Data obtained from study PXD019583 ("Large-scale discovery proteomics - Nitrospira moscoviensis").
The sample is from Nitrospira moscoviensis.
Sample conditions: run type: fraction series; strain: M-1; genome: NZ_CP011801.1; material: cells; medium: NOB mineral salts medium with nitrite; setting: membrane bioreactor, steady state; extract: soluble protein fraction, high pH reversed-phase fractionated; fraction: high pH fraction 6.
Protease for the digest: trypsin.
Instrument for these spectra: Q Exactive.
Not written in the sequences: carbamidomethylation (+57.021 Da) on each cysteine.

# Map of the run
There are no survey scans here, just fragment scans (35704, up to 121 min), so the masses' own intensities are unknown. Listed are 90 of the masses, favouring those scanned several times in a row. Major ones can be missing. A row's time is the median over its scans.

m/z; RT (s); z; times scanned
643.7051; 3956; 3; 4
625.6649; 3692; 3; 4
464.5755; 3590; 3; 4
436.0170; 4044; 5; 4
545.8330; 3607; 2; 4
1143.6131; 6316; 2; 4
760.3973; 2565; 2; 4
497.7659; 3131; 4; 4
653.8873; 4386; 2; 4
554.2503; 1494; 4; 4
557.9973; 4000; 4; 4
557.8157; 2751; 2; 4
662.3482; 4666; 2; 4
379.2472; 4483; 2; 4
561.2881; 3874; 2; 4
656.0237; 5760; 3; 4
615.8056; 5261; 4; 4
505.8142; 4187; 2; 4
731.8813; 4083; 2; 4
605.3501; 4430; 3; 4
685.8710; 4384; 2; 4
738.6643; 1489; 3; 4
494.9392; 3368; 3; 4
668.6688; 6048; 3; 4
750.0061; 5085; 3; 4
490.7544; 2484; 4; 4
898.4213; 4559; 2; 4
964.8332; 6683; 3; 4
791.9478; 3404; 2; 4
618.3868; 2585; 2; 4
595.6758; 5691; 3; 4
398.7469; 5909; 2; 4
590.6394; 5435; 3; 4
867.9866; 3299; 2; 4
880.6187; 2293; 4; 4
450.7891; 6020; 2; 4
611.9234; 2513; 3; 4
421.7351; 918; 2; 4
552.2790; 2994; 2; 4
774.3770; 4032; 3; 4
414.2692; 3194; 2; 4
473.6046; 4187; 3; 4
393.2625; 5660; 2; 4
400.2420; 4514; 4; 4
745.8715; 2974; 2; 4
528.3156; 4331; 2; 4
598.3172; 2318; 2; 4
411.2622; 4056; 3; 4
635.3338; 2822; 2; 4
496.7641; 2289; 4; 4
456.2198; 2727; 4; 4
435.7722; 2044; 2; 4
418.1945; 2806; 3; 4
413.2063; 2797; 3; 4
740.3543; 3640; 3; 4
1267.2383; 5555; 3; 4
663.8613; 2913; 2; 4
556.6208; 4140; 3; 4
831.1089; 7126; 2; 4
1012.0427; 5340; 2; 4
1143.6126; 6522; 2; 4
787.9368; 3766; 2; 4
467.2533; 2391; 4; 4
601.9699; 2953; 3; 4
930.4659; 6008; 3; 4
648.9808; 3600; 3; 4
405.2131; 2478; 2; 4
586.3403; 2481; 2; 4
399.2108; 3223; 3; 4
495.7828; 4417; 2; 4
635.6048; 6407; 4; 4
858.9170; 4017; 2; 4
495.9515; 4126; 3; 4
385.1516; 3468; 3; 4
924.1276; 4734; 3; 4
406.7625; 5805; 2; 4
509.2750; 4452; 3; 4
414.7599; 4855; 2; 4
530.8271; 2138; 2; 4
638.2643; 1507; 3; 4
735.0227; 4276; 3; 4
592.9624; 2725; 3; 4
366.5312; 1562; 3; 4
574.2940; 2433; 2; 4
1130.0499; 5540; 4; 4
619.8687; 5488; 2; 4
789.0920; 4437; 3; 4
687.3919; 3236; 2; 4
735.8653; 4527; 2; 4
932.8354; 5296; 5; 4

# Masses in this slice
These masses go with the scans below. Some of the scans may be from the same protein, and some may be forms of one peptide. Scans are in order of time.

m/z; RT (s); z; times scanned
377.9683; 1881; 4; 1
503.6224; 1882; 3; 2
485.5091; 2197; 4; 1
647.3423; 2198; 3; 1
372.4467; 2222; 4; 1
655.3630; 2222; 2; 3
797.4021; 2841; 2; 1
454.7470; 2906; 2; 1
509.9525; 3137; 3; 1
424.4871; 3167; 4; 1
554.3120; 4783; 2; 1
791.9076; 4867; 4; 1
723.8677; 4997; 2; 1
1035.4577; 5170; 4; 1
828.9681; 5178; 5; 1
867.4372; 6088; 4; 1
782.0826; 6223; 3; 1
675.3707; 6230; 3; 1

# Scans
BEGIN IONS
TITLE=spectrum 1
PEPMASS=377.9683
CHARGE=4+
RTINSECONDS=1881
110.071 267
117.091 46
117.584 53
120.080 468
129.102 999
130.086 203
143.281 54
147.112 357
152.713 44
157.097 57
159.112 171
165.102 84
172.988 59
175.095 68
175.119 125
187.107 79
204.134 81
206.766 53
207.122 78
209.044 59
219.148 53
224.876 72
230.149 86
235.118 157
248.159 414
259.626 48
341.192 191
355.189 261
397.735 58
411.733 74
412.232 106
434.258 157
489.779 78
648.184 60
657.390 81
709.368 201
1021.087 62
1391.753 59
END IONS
Peak labels: 147.11 -> y1 +K | 248.16 -> y2 +T | 434.26 -> y4 +SV | 709.37 -> b6 | 355.19 -> b6²⁺ | 411.73 -> b7²⁺ +L | 489.78 -> b9²⁺ +VG | 129.10 -> y1-H2O | 130.09 -> y1-NH3 | 230.15 -> y2-H2O | 165.10 -> b3-H2O²⁺ | 157.10 -> int(VG) | 159.11 -> int(SV-CO) | 187.11 -> int(SV) | 207.12 -> int(PH-CO) | 235.12 -> int(PH) | 110.07 -> H immonium | 120.08 -> F immonium
Sequences that fit:
1) AKFQPHLVGPSVTK: 0.90
Source protein: Uncharacterized protein (NITMOv2_1415, A0A0K2GB78)

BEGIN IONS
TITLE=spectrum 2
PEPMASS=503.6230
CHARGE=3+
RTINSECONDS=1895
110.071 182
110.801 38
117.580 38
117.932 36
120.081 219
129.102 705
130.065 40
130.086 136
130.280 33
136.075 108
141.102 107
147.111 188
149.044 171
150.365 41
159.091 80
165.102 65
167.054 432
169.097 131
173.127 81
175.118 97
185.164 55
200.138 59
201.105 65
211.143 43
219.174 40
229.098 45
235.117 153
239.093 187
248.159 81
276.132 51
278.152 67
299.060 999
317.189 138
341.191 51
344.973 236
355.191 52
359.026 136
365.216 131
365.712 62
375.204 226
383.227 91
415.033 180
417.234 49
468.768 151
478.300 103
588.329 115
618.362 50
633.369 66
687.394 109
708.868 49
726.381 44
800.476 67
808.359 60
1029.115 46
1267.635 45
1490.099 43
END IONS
Same neutral mass as scan 1, at another charge and at about the same time. Recurring here: that scan's b6²⁺, y1 and y2.
Peak labels: 147.11 -> y1 +K | 248.16 -> y2 +T | 588.33 -> y6 | 687.39 -> y7 +V | 800.48 -> y8 +L | 200.14 -> b2 +AK | 355.19 -> b6²⁺ | 129.10 -> y1-H2O | 130.09 -> y1-NH3 | 417.23 -> y4-NH3 | 165.10 -> b3-H2O²⁺ | 278.15 -> b5-NH3²⁺ | 110.07 -> H immonium | 120.08 -> F immonium
Sequences that fit:
1) AKFQPHLVGPSVTK: 0.90
Source protein: Uncharacterized protein (NITMOv2_1415, A0A0K2GB78)

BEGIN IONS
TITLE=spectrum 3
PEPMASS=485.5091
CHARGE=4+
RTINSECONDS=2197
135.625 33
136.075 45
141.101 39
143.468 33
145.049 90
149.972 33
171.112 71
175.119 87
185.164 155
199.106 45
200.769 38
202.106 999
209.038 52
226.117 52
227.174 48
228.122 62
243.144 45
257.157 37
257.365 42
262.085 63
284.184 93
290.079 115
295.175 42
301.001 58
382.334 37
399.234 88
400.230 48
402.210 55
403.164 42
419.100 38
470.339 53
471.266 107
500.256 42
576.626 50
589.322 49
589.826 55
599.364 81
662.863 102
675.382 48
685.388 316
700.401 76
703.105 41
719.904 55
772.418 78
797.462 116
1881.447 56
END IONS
Peak labels: 175.12 -> y1 +R | 400.23 -> y3 +PQ | 471.27 -> y4 +A | 599.36 -> y5 +K | 797.46 -> y7 +PT | 399.23 -> y7²⁺ | 589.32 -> y10²⁺ +KDH | 662.86 -> y11²⁺ +F | 185.16 -> a2 | 403.16 -> int(CEL) | 589.83 -> y10²⁺+i
Sequences that fit:
1) LVCELFKDHPTKAPQR: 0.99
Source protein: Putative 2-oxoglutarate-Fe(II) oxygenase superfamily (NITMOv2_0492, A0A0K2G7K3)

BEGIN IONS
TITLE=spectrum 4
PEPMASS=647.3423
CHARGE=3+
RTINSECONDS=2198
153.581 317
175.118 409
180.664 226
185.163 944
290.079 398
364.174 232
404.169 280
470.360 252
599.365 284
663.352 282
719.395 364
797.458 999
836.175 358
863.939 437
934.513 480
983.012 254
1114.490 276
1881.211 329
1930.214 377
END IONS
Peak labels: 175.12 -> y1 +R | 599.37 -> y5 | 797.46 -> y7 +PT | 934.51 -> y8 +H | 719.40 -> y12²⁺ | 863.94 -> y14²⁺ +CE | 185.16 -> a2 | 290.08 -> int(CE)
Sequences that fit:
1) LVCELFKDHPTKAPQR at M+1: 0.90
Source protein: Putative 2-oxoglutarate-Fe(II) oxygenase superfamily (NITMOv2_0492, A0A0K2G7K3)

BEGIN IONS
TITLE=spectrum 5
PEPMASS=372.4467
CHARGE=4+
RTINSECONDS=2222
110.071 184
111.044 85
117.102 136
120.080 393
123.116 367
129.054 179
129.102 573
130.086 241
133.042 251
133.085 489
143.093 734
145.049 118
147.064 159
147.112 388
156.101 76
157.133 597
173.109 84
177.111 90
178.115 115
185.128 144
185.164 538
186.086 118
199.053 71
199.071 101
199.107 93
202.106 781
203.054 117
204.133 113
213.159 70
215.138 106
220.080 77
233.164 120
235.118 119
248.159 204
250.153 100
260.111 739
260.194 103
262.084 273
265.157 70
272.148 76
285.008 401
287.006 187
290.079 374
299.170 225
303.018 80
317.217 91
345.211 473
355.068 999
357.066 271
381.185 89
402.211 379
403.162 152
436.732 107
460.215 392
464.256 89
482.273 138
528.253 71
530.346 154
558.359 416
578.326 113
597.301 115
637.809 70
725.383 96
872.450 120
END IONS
Relative to scan 3, this peptide measures about 452.25 Da lighter. Shifted by that mass, divided by the ion's charge: that scan's y5 to 147.11 (y1 here), y7 to 345.21 (y3 here), y7²⁺ to 173.11 (y3²⁺ here), y11²⁺ to 436.73 (y7²⁺ here).
Peak labels: 147.11 -> y1 +K | 248.16 -> y2 +T | 345.21 -> y3 +P | 173.11 -> y3²⁺ | 482.27 -> y4 +H | 597.30 -> y5 +D | 725.38 -> y6 +K | 872.45 -> y7 +F | 436.73 -> y7²⁺ | 637.81 -> y10²⁺ +CEL | 213.16 -> b2 +LV | 129.10 -> y1-H2O | 130.09 -> y1-NH3 | 464.26 -> y4-H2O | 185.16 -> a2 | 381.19 -> int(KDH) | 403.16 -> int(CEL) | 528.25 -> int(FKDH) | 110.07 -> H immonium | 120.08 -> F immonium | 133.04 -> C(cam) immonium
Sequences that fit:
1) LVCELFKDHPTK: 0.99
Source protein: Putative 2-oxoglutarate-Fe(II) oxygenase superfamily (NITMOv2_0492, A0A0K2G7K3)

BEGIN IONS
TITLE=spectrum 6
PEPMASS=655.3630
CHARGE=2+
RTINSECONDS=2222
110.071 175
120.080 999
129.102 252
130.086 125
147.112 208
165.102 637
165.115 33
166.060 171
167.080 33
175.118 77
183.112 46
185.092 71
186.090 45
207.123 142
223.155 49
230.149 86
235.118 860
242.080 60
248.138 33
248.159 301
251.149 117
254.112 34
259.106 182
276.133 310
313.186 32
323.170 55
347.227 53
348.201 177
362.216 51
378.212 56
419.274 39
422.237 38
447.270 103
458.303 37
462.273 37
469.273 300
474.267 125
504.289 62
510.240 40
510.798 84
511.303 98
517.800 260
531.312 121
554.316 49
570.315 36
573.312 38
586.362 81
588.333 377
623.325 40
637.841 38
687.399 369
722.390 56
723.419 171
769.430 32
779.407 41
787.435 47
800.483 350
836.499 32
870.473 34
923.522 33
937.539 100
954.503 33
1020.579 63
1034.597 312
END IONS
Compared with scan 1, the neutral mass is about 199.13 Da lighter. Recurring here: that scan's y1 and y2. Shifted by that mass: that scan's b6 to 510.24 (b4 here).
Peak labels: 147.11 -> y1 +K | 248.16 -> y2 +T | 347.23 -> y3 +V | 531.31 -> y5 +PS | 588.33 -> y6 +G | 687.40 -> y7 +V | 800.48 -> y8 +L | 937.54 -> y9 +H | 469.27 -> y9²⁺ | 1034.60 -> y10 +P | 517.80 -> y10²⁺ | 276.13 -> b2 +FQ | 510.24 -> b4 +PH | 623.33 -> b5 +L | 722.39 -> b6 +V | 779.41 -> b7 +G | 129.10 -> y1-H2O | 130.09 -> y1-NH3 | 230.15 -> y2-H2O | 570.32 -> y6-H2O | 259.11 -> b2-NH3 | 573.31 -> b11-H2O²⁺ | 248.14 -> a2 | 167.08 -> int(PS-H2O) | 185.09 -> int(PS) | 207.12 -> int(PH-CO) | 223.16 -> int(HL-CO) | 235.12 -> int(PH) | 251.15 -> int(HL) | 348.20 -> int(PHL) | 447.27 -> int(PHLV) | 504.29 -> int(PHLVG) | 110.07 -> H immonium | 120.08 -> F immonium
Sequences that fit:
1) FQPHLVGPSVTK: 0.99
Source protein: Uncharacterized protein (NITMOv2_1415, A0A0K2GB78)

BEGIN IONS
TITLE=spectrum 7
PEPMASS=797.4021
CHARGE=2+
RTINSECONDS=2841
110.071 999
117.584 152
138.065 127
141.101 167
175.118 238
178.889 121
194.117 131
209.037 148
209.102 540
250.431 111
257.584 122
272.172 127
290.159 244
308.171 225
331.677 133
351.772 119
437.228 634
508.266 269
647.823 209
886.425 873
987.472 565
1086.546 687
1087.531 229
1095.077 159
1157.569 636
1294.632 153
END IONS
Peak labels: 175.12 -> y1 +R | 886.43 -> y8 | 987.47 -> y9 +T | 1086.55 -> y10 +V | 1157.57 -> y11 +A | 1294.63 -> y12 +H | 647.82 -> y12²⁺ | 437.23 -> b3 +LWH | 508.27 -> b4 +A | 272.17 -> a2 | 209.10 -> int(HA) | 308.17 -> int(HAV) | 110.07 -> H immonium
Sequences that fit:
1) LWHAVTPLGEGEER: 0.90
Source protein: Putative 2-oxoglutarate-Fe(II) oxygenase superfamily (NITMOv2_0492, A0A0K2G7K3)

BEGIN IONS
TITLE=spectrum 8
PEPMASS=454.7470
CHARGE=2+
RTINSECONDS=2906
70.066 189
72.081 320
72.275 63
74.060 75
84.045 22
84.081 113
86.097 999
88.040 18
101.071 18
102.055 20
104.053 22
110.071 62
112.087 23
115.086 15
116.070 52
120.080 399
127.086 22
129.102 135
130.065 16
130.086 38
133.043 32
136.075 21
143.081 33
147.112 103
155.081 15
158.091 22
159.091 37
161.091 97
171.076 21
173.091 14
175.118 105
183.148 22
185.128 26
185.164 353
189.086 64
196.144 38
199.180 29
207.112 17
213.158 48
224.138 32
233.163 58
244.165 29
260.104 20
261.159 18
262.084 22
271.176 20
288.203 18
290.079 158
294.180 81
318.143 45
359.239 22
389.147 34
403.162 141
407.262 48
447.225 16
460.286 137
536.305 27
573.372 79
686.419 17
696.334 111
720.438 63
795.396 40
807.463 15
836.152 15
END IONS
Compared with scan 5, this peptide measures about 578.28 Da lighter. Shared peaks include scan 5's b2 and y1. Moved by the same mass: that scan's y7 to 294.18 (y2 here).
Peak labels: 147.11 -> y1 +K | 294.18 -> y2 +F | 407.26 -> y3 +L | 536.31 -> y4 +E | 696.33 -> y5 +C | 795.40 -> y6 +V | 213.16 -> b2 +LV | 129.10 -> y1-H2O | 130.09 -> y1-NH3 | 185.16 -> a2 | 233.16 -> int(LF-CO) | 260.10 -> int(VC) | 261.16 -> int(LF) | 262.08 -> int(CE-CO) | 290.08 -> int(CE) | 389.15 -> int(VCE) | 403.16 -> int(CEL) | 72.08 -> V immonium | 84.05 -> E-H2O immonium | 84.08 -> K-NH3 immonium | 86.10 -> L/I immonium | 102.06 -> E immonium | 120.08 -> F immonium | 133.04 -> C(cam) immonium
Sequences that fit:
1) LVCELFK: 0.99
Source protein: Putative 2-oxoglutarate-Fe(II) oxygenase superfamily (NITMOv2_0492, A0A0K2G7K3)
Probably co-isolated: TSFITALR, charge 2, m/z 454.76; its peaks: 175.12 -> y1 | 189.09 -> b2 | 288.20 -> y2 | 359.24 -> y3 | 460.29 -> y4 | 573.37 -> y5 | 720.44 -> y6 | 807.46 -> y7

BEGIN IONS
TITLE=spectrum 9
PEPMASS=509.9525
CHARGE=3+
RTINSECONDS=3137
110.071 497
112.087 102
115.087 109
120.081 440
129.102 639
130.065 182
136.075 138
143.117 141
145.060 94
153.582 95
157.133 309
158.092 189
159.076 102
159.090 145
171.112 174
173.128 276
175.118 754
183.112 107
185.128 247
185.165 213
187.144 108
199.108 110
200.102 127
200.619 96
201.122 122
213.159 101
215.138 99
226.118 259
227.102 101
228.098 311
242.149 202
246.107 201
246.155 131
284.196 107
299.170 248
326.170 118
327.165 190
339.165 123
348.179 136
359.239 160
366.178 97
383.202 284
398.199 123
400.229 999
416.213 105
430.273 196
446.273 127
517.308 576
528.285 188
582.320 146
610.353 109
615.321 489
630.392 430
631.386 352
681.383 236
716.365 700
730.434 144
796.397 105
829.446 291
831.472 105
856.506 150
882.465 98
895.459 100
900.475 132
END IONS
Peak labels: 175.12 -> y1 +R | 400.23 -> y3 +PQ | 200.62 -> y3²⁺ | 528.29 -> y4 +Q | 615.32 -> y5 +S | 716.37 -> y6 +T | 829.45 -> y7 +L | 900.48 -> y8 +A | 145.06 -> b2 +SG | 246.11 -> b3 +T | 158.09 -> y1-NH3 | 383.20 -> y3-NH3 | 882.47 -> y8-H2O | 228.10 -> b3-H2O | 327.17 -> b4-H2O | 610.35 -> b7-H2O | 681.38 -> b8-H2O | 242.15 -> int(AVA) | 284.20 -> int(VIA) | 112.09 -> R-NH3 immonium
Sequences that fit:
1) SGTVIAVALTSQPQR: 0.98
Source protein: mRNA interferase (NITMOv2_0790, A0A0K2G8G0)
Probably co-isolated: KAEHLDTVLSALAR, charge 3, m/z 508.62; its peaks: 246.16 -> y2 | 359.24 -> y3 | 430.27 -> y4 | 517.31 -> y5 | 630.39 -> y6

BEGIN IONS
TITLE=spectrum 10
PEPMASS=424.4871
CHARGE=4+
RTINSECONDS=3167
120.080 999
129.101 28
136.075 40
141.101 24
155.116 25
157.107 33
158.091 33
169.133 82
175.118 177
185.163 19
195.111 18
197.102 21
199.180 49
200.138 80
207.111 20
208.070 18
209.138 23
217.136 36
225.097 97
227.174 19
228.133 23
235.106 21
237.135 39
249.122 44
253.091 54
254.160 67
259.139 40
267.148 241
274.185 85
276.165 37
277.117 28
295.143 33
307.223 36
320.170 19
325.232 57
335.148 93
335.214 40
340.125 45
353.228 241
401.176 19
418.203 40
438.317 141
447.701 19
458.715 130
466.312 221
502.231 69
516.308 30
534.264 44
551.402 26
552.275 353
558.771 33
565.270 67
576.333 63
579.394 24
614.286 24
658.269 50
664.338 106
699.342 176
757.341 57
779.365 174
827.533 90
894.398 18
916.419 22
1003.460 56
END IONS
Peak labels: 175.12 -> y1 +R | 418.20 -> y3 +NE | 565.27 -> y4 +F | 664.34 -> y5 +V | 779.37 -> y6 +D | 916.42 -> y7 +H | 458.72 -> y7²⁺ | 1003.46 -> y8 +S | 502.23 -> y8²⁺ | 558.77 -> y9²⁺ +L | 254.16 -> b2 +RP | 353.23 -> b3 +V | 466.31 -> b4 +L | 579.39 -> b5 +I | 157.11 -> y1-H2O | 158.09 -> y1-NH3 | 401.18 -> y3-NH3 | 237.14 -> b2-NH3 | 335.21 -> b3-H2O | 325.23 -> a3 | 438.32 -> a4 | 551.40 -> a5 | 197.10 -> int(SH-CO) | 199.18 -> int(LI-CO) | 225.10 -> int(SH) | 227.17 -> int(LI) | 253.09 -> int(HD) | 340.13 -> int(SHD) | 120.08 -> F immonium
Sequences that fit:
1) RPVLILSHDVFNER: 0.99
Source protein: mRNA interferase (NITMOv2_0790, A0A0K2G8G0)

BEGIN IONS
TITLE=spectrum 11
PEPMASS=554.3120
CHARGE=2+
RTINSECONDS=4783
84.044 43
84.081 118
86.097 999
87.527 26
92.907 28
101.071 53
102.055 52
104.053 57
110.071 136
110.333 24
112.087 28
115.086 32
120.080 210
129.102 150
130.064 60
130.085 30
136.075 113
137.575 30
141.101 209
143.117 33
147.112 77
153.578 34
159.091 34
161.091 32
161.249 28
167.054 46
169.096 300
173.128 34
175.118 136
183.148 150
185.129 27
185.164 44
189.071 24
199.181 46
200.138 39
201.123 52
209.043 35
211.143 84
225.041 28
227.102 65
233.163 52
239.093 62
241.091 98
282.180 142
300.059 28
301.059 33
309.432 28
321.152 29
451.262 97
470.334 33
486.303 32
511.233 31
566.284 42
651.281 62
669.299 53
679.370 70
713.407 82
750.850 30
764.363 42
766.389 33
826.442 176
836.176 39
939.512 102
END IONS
Peak labels: 175.12 -> y1 +R | 451.26 -> y3 +LY | 566.28 -> y4 +D | 679.37 -> y5 +L | 826.44 -> y6 +F | 939.51 -> y7 +L | 169.10 -> b2 +AP | 282.18 -> b3 +L | 321.15 -> y2-NH3 | 141.10 -> a2 | 183.15 -> int(PL-CO) | 211.14 -> int(PL) | 86.10 -> L/I immonium | 112.09 -> R-NH3 immonium | 120.08 -> F immonium | 136.08 -> Y immonium
Sequences that fit:
1) APLFLDLYR: 0.99
Source protein: Putative 2-oxoglutarate-Fe(II) oxygenase superfamily (NITMOv2_0492, A0A0K2G7K3)

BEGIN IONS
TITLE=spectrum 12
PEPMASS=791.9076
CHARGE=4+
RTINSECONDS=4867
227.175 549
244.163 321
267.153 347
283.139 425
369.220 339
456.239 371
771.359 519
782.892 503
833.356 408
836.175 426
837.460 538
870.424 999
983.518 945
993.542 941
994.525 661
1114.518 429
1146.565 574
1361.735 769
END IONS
Peak labels: 993.54 -> y9 | 1361.74 -> y13 | 837.46 -> y16²⁺ +PNT | 771.36 -> b7 | 870.42 -> b8 +V | 983.52 -> b9 +L | 1146.57 -> b10 +Y | 283.14 -> int(APN)
Sequences that fit:
1) VREDEAAVLYLCAPNTPTGISIPVHDVAR at M+1: 0.90
Source protein: Aminotransferase (NITMOv2_1610, A0A0K2GAZ4)

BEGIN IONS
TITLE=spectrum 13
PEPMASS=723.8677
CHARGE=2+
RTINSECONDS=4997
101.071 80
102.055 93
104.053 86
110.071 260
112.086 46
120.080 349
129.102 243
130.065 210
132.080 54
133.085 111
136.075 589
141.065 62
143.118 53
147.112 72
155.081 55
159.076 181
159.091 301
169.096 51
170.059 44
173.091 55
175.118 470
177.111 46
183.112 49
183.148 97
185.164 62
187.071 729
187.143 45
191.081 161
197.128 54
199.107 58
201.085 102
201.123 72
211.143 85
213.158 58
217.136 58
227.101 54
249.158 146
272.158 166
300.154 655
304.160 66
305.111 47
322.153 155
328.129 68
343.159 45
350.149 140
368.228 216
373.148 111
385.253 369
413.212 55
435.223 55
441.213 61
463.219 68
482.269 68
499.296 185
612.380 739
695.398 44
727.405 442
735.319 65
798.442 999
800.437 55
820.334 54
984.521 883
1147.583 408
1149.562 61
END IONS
Peak labels: 175.12 -> y1 +R | 385.25 -> y3 +PI | 499.30 -> y4 +N | 612.38 -> y5 +L | 727.41 -> y6 +D | 798.44 -> y7 +A | 984.52 -> y8 +W | 1147.58 -> y9 +Y | 187.07 -> b2 +GE | 300.15 -> b3 +I | 463.22 -> b4 +Y | 368.23 -> y3-NH3 | 482.27 -> y4-NH3 | 159.08 -> a2 | 272.16 -> a3 | 435.22 -> a4 | 183.15 -> int(PI-CO) | 211.14 -> int(PI) | 322.15 -> int(YW-CO) | 343.16 -> int(DLN) | 350.15 -> int(YW) | 373.15 -> int(WAD) | 102.06 -> E immonium | 112.09 -> R-NH3 immonium | 136.08 -> Y immonium | 159.09 -> W immonium
Sequences that fit:
1) GEIYWADLNPIR: 0.99
Source protein: mRNA interferase (NITMOv2_0790, A0A0K2G8G0)

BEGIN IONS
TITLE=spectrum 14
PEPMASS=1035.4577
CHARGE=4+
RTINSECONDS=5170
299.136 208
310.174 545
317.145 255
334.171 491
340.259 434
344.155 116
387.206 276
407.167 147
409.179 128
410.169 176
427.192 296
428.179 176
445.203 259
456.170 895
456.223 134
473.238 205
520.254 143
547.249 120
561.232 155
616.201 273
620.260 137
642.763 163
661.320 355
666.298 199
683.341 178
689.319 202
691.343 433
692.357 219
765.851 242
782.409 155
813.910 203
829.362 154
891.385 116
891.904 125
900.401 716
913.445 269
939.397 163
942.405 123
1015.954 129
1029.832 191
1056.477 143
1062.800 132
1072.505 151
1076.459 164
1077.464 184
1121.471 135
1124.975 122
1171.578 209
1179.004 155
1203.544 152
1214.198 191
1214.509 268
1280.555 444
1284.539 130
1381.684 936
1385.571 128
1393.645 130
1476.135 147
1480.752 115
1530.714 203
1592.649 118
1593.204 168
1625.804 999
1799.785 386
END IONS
Peak labels: 310.17 -> y2 +YK | 473.24 -> y3 +Y | 661.32 -> y5 +TS | 939.40 -> y7 +YD | 1076.46 -> y8 +H | 1280.56 -> y10 +GF | 1393.65 -> y11 +I | 1530.71 -> y12 +H | 765.85 -> y12²⁺ | 1799.79 -> y15 +PGD | 900.40 -> y15²⁺ | 340.26 -> b3 +LLL | 891.39 -> y15-H2O²⁺ | 891.90 -> y15-NH3²⁺ | 1171.58 -> b10-H2O | 387.21 -> int(LLC) | 407.17 -> int(PGDH) | 410.17 -> int(YYT-H2O) | 428.18 -> int(YYT) | 456.17 -> int(PEND) | 666.30 -> int(PHSCAL) | 1077.46 -> y8+i
Sequences that fit:
1) LLLCPENDPHSCALYYYTEPGDHIGFHYDTSYYK: 0.90
Source protein: Putative 2-oxoglutarate-Fe(II) oxygenase superfamily (NITMOv2_0492, A0A0K2G7K3)
Probably co-isolated: TSAGQPFPNGTVMVMEIYK, charge 2, m/z 1035.50; its peaks: 317.15 -> b4 | 445.20 -> b5 | 683.34 -> y5 | 689.32 -> b7 | 782.41 -> y6 | 913.45 -> y7 | 1381.68 -> y12 | 1625.80 -> y14

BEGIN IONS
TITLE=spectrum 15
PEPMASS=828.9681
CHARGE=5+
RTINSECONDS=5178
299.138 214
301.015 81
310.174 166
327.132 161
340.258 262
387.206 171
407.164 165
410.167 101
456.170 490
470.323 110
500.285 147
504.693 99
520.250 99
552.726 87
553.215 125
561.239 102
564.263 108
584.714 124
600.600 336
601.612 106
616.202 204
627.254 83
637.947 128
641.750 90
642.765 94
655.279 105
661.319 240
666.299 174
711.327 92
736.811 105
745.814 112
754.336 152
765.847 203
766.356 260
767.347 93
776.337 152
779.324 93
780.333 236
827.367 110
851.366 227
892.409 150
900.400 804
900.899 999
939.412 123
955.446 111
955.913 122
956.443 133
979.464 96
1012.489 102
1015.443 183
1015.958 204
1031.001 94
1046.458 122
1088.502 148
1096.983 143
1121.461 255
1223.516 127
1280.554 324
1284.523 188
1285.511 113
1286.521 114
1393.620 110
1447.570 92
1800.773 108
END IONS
Peak labels: 310.17 -> y2 +YK | 661.32 -> y5 +TSY | 776.34 -> y6 +D | 939.41 -> y7 +Y | 1223.52 -> y9 +FH | 1280.55 -> y10 +G | 1393.62 -> y11 +I | 765.85 -> y12²⁺ +H | 900.40 -> y15²⁺ +PGD | 600.60 -> y15³⁺ | 1015.44 -> y17²⁺ +TE | 1096.98 -> y18²⁺ +Y | 340.26 -> b3 +LLL | 500.29 -> b4 +C | 955.45 -> b8 | 754.34 -> b13²⁺ | 892.41 -> b15²⁺ +LY | 955.91 -> y16-H2O²⁺ | 745.81 -> b13-NH3²⁺ | 1046.46 -> b17-H2O²⁺ | 387.21 -> int(LLC) | 407.16 -> int(PGDH) | 456.17 -> int(PEND) | 520.25 -> int(PGDHI) | 553.22 -> int(PHSCA) | 666.30 -> int(PHSCAL) | 766.36 -> y12²⁺+i | 900.90 -> y15²⁺+i | 956.44 -> b8+i
Sequences that fit:
1) LLLCPENDPHSCALYYYTEPGDHIGFHYDTSYYK at M+2: 0.90
Source protein: Putative 2-oxoglutarate-Fe(II) oxygenase superfamily (NITMOv2_0492, A0A0K2G7K3)

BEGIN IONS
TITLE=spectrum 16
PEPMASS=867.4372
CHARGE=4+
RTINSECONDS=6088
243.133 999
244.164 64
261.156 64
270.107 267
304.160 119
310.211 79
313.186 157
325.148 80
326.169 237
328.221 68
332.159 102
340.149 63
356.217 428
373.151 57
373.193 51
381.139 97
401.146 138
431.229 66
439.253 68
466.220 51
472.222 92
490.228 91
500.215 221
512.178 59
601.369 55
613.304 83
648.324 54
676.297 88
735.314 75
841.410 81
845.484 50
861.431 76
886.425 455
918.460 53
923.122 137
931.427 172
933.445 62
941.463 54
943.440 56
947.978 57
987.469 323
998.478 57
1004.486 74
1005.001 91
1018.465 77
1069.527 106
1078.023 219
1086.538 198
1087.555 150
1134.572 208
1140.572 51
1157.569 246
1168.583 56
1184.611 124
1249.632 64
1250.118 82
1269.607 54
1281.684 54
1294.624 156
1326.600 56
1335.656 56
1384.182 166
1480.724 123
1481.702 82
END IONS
Peak labels: 304.16 -> y2 +ER | 490.23 -> y4 +GE | 676.30 -> y6 +GE | 886.43 -> y8 +PL | 987.47 -> y9 +T | 1086.54 -> y10 +V | 1157.57 -> y11 +A | 1294.62 -> y12 +H | 1480.72 -> y13 +W | 1004.49 -> y18²⁺ | 1078.02 -> y19²⁺ +F | 1134.57 -> y20²⁺ +I | 1249.63 -> y22²⁺ +MV | 1335.66 -> y24²⁺ +GD | 1384.18 -> y25²⁺ +P | 923.12 -> y25³⁺ | 243.13 -> b2 +LE | 356.22 -> b3 +L | 472.22 -> y4-H2O | 1069.53 -> y10-NH3 | 1140.57 -> y11-NH3 | 328.22 -> a3 | 270.11 -> int(PGD) | 401.15 -> int(PGDM) | 500.22 -> int(PGDMV) | 613.30 -> int(PGDMVI)
Sequences that fit:
1) LELITEPGDMVIFNGDKLWHAVTPLGEGEER at M+1: 0.99
Source protein: Putative 2-oxoglutarate-Fe(II) oxygenase superfamily (NITMOv2_0492, A0A0K2G7K3)

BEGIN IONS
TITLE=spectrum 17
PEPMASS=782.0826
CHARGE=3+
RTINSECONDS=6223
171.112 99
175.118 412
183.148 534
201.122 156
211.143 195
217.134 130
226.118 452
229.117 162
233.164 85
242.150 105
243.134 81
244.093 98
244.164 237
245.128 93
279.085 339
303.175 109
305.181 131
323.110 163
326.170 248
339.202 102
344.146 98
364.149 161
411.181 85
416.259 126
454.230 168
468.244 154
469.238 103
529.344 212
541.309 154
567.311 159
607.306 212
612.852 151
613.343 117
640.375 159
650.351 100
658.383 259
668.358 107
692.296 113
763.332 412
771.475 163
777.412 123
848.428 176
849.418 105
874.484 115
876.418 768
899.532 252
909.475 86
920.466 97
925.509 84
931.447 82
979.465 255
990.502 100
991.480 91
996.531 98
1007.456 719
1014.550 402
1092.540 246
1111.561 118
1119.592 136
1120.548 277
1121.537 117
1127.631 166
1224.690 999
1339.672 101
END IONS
Peak labels: 175.12 -> y1 +R | 303.18 -> y2 +Q | 416.26 -> y3 +L | 529.34 -> y4 +L | 658.38 -> y5 +E | 771.48 -> y6 +L | 899.53 -> y7 +Q | 1014.55 -> y8 +D | 1127.63 -> y9 +L | 1224.69 -> y10 +P | 612.85 -> y10²⁺ | 692.30 -> b6 | 763.33 -> b7 +A | 876.42 -> b8 +L | 1007.46 -> b9 +M | 1120.55 -> b10 +L | 640.38 -> y5-H2O | 996.53 -> y8-H2O | 848.43 -> a8 | 979.47 -> a9 | 1092.54 -> a10 | 183.15 -> int(LP-CO) | 201.12 -> int(LD-CO) | 211.14 -> int(LP) | 217.13 -> int(LM-CO) | 229.12 -> int(LD) | 242.15 -> int(QL) | 243.13 -> int(LE) | 244.09 -> int(DQ) | 245.13 -> int(LM) | 326.17 -> int(PLD) | 454.23 -> int(PLDQ) | 567.31 -> int(PLDQL)
Sequences that fit:
1) DRSGFEALMLPLDQLELLQR: 0.99
Source protein: Nuclear transport factor 2 family protein (NITMOv2_4187, A0A0K2GIX1)

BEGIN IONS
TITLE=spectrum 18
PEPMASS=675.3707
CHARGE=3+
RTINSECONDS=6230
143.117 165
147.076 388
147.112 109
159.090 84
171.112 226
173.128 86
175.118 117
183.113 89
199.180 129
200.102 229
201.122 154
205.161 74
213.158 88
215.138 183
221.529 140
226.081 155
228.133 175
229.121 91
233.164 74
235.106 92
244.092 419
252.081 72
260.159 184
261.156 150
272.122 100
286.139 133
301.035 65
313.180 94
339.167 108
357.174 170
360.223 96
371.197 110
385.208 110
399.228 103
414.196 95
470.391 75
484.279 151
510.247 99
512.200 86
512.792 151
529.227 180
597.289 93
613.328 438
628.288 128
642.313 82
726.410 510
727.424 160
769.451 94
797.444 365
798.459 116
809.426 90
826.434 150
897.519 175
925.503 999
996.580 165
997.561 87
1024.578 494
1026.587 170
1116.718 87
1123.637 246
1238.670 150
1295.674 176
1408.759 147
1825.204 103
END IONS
Peak labels: 147.08 -> y2 +GA | 260.16 -> y3 +I | 484.28 -> b4 | 613.33 -> b5 +E | 726.41 -> b6 +L | 797.44 -> b7 +A | 399.23 -> b7²⁺ | 925.50 -> b8 +Q | 1024.58 -> b9 +V | 512.79 -> b9²⁺ | 1123.64 -> b10 +V | 1238.67 -> b11 +D | 1295.67 -> b12 +G | 1408.76 -> b13 +L | 826.43 -> b15²⁺ +NE | 769.45 -> a7 | 996.58 -> a9 | 143.12 -> int(GL-CO) | 171.11 -> int(GL) | 200.10 -> int(AQ) | 226.08 -> int(NE-H2O) | 228.13 -> int(QV) | 244.09 -> int(NE) | 272.12 -> int(VDG) | 286.14 -> int(DGL) | 339.17 -> int(LNE-H2O) | 357.17 -> int(LNE) | 385.21 -> int(VDGL) | 414.20 -> int(GLNE)
Sequences that fit:
1) VRVEELAQVVDGLNEIIGA: 0.99
Source protein: mRNA interferase (NITMOv2_0790, A0A0K2G8G0)

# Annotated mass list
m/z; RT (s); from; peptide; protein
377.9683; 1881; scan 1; AKFQPHLVGPSVTK; Uncharacterized protein (A0A0K2GB78)
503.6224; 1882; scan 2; AKFQPHLVGPSVTK; Uncharacterized protein (A0A0K2GB78)
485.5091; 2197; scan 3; LVCELFKDHPTKAPQR; Putative 2-oxoglutarate-Fe(II) oxygenase superfamily (A0A0K2G7K3)
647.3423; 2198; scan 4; LVCELFKDHPTKAPQR at M+1; Putative 2-oxoglutarate-Fe(II) oxygenase superfamily (A0A0K2G7K3)
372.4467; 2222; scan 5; LVCELFKDHPTK; Putative 2-oxoglutarate-Fe(II) oxygenase superfamily (A0A0K2G7K3)
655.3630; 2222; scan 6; FQPHLVGPSVTK; Uncharacterized protein (A0A0K2GB78)
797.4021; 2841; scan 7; LWHAVTPLGEGEER; Putative 2-oxoglutarate-Fe(II) oxygenase superfamily (A0A0K2G7K3)
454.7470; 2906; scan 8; LVCELFK; Putative 2-oxoglutarate-Fe(II) oxygenase superfamily (A0A0K2G7K3)
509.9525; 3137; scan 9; SGTVIAVALTSQPQR; mRNA interferase (A0A0K2G8G0)
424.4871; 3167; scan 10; RPVLILSHDVFNER; mRNA interferase (A0A0K2G8G0)
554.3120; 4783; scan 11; APLFLDLYR; Putative 2-oxoglutarate-Fe(II) oxygenase superfamily (A0A0K2G7K3)
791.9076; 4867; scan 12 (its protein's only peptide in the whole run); VREDEAAVLYLCAPNTPTGISIPVHDVAR at M+1; Aminotransferase (A0A0K2GAZ4) (rests on one peptide)
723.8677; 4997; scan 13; GEIYWADLNPIR; mRNA interferase (A0A0K2G8G0)
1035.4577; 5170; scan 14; LLLCPENDPHSCALYYYTEPGDHIGFHYDTSYYK; Putative 2-oxoglutarate-Fe(II) oxygenase superfamily (A0A0K2G7K3)
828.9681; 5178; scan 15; LLLCPENDPHSCALYYYTEPGDHIGFHYDTSYYK at M+2; Putative 2-oxoglutarate-Fe(II) oxygenase superfamily (A0A0K2G7K3)
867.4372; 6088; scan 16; LELITEPGDMVIFNGDKLWHAVTPLGEGEER at M+1; Putative 2-oxoglutarate-Fe(II) oxygenase superfamily (A0A0K2G7K3)
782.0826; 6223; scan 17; DRSGFEALMLPLDQLELLQR; Nuclear transport factor 2 family protein (A0A0K2GIX1)
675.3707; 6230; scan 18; VRVEELAQVVDGLNEIIGA; mRNA interferase (A0A0K2G8G0)

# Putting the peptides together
- Scans 1, 2 and 6: 2 peptides of Uncharacterized protein (NITMOv2_1415, A0A0K2GB78). These scans cover residues 82-95 of its 152 residues.
- Scans 3, 4, 5, 7, 8, 11, 14, 15 and 16: 7 peptides of Putative 2-oxoglutarate-Fe(II) oxygenase superfamily (NITMOv2_0492, A0A0K2G7K3). These scans cover residues 85-93, 109-142 and 161-207 of its 252 residues.
- Scans 9, 10, 13 and 18: 4 peptides of mRNA interferase (NITMOv2_0790, A0A0K2G8G0). These scans cover residues 7-18, 26-54 and 94-112 of its 112 residues.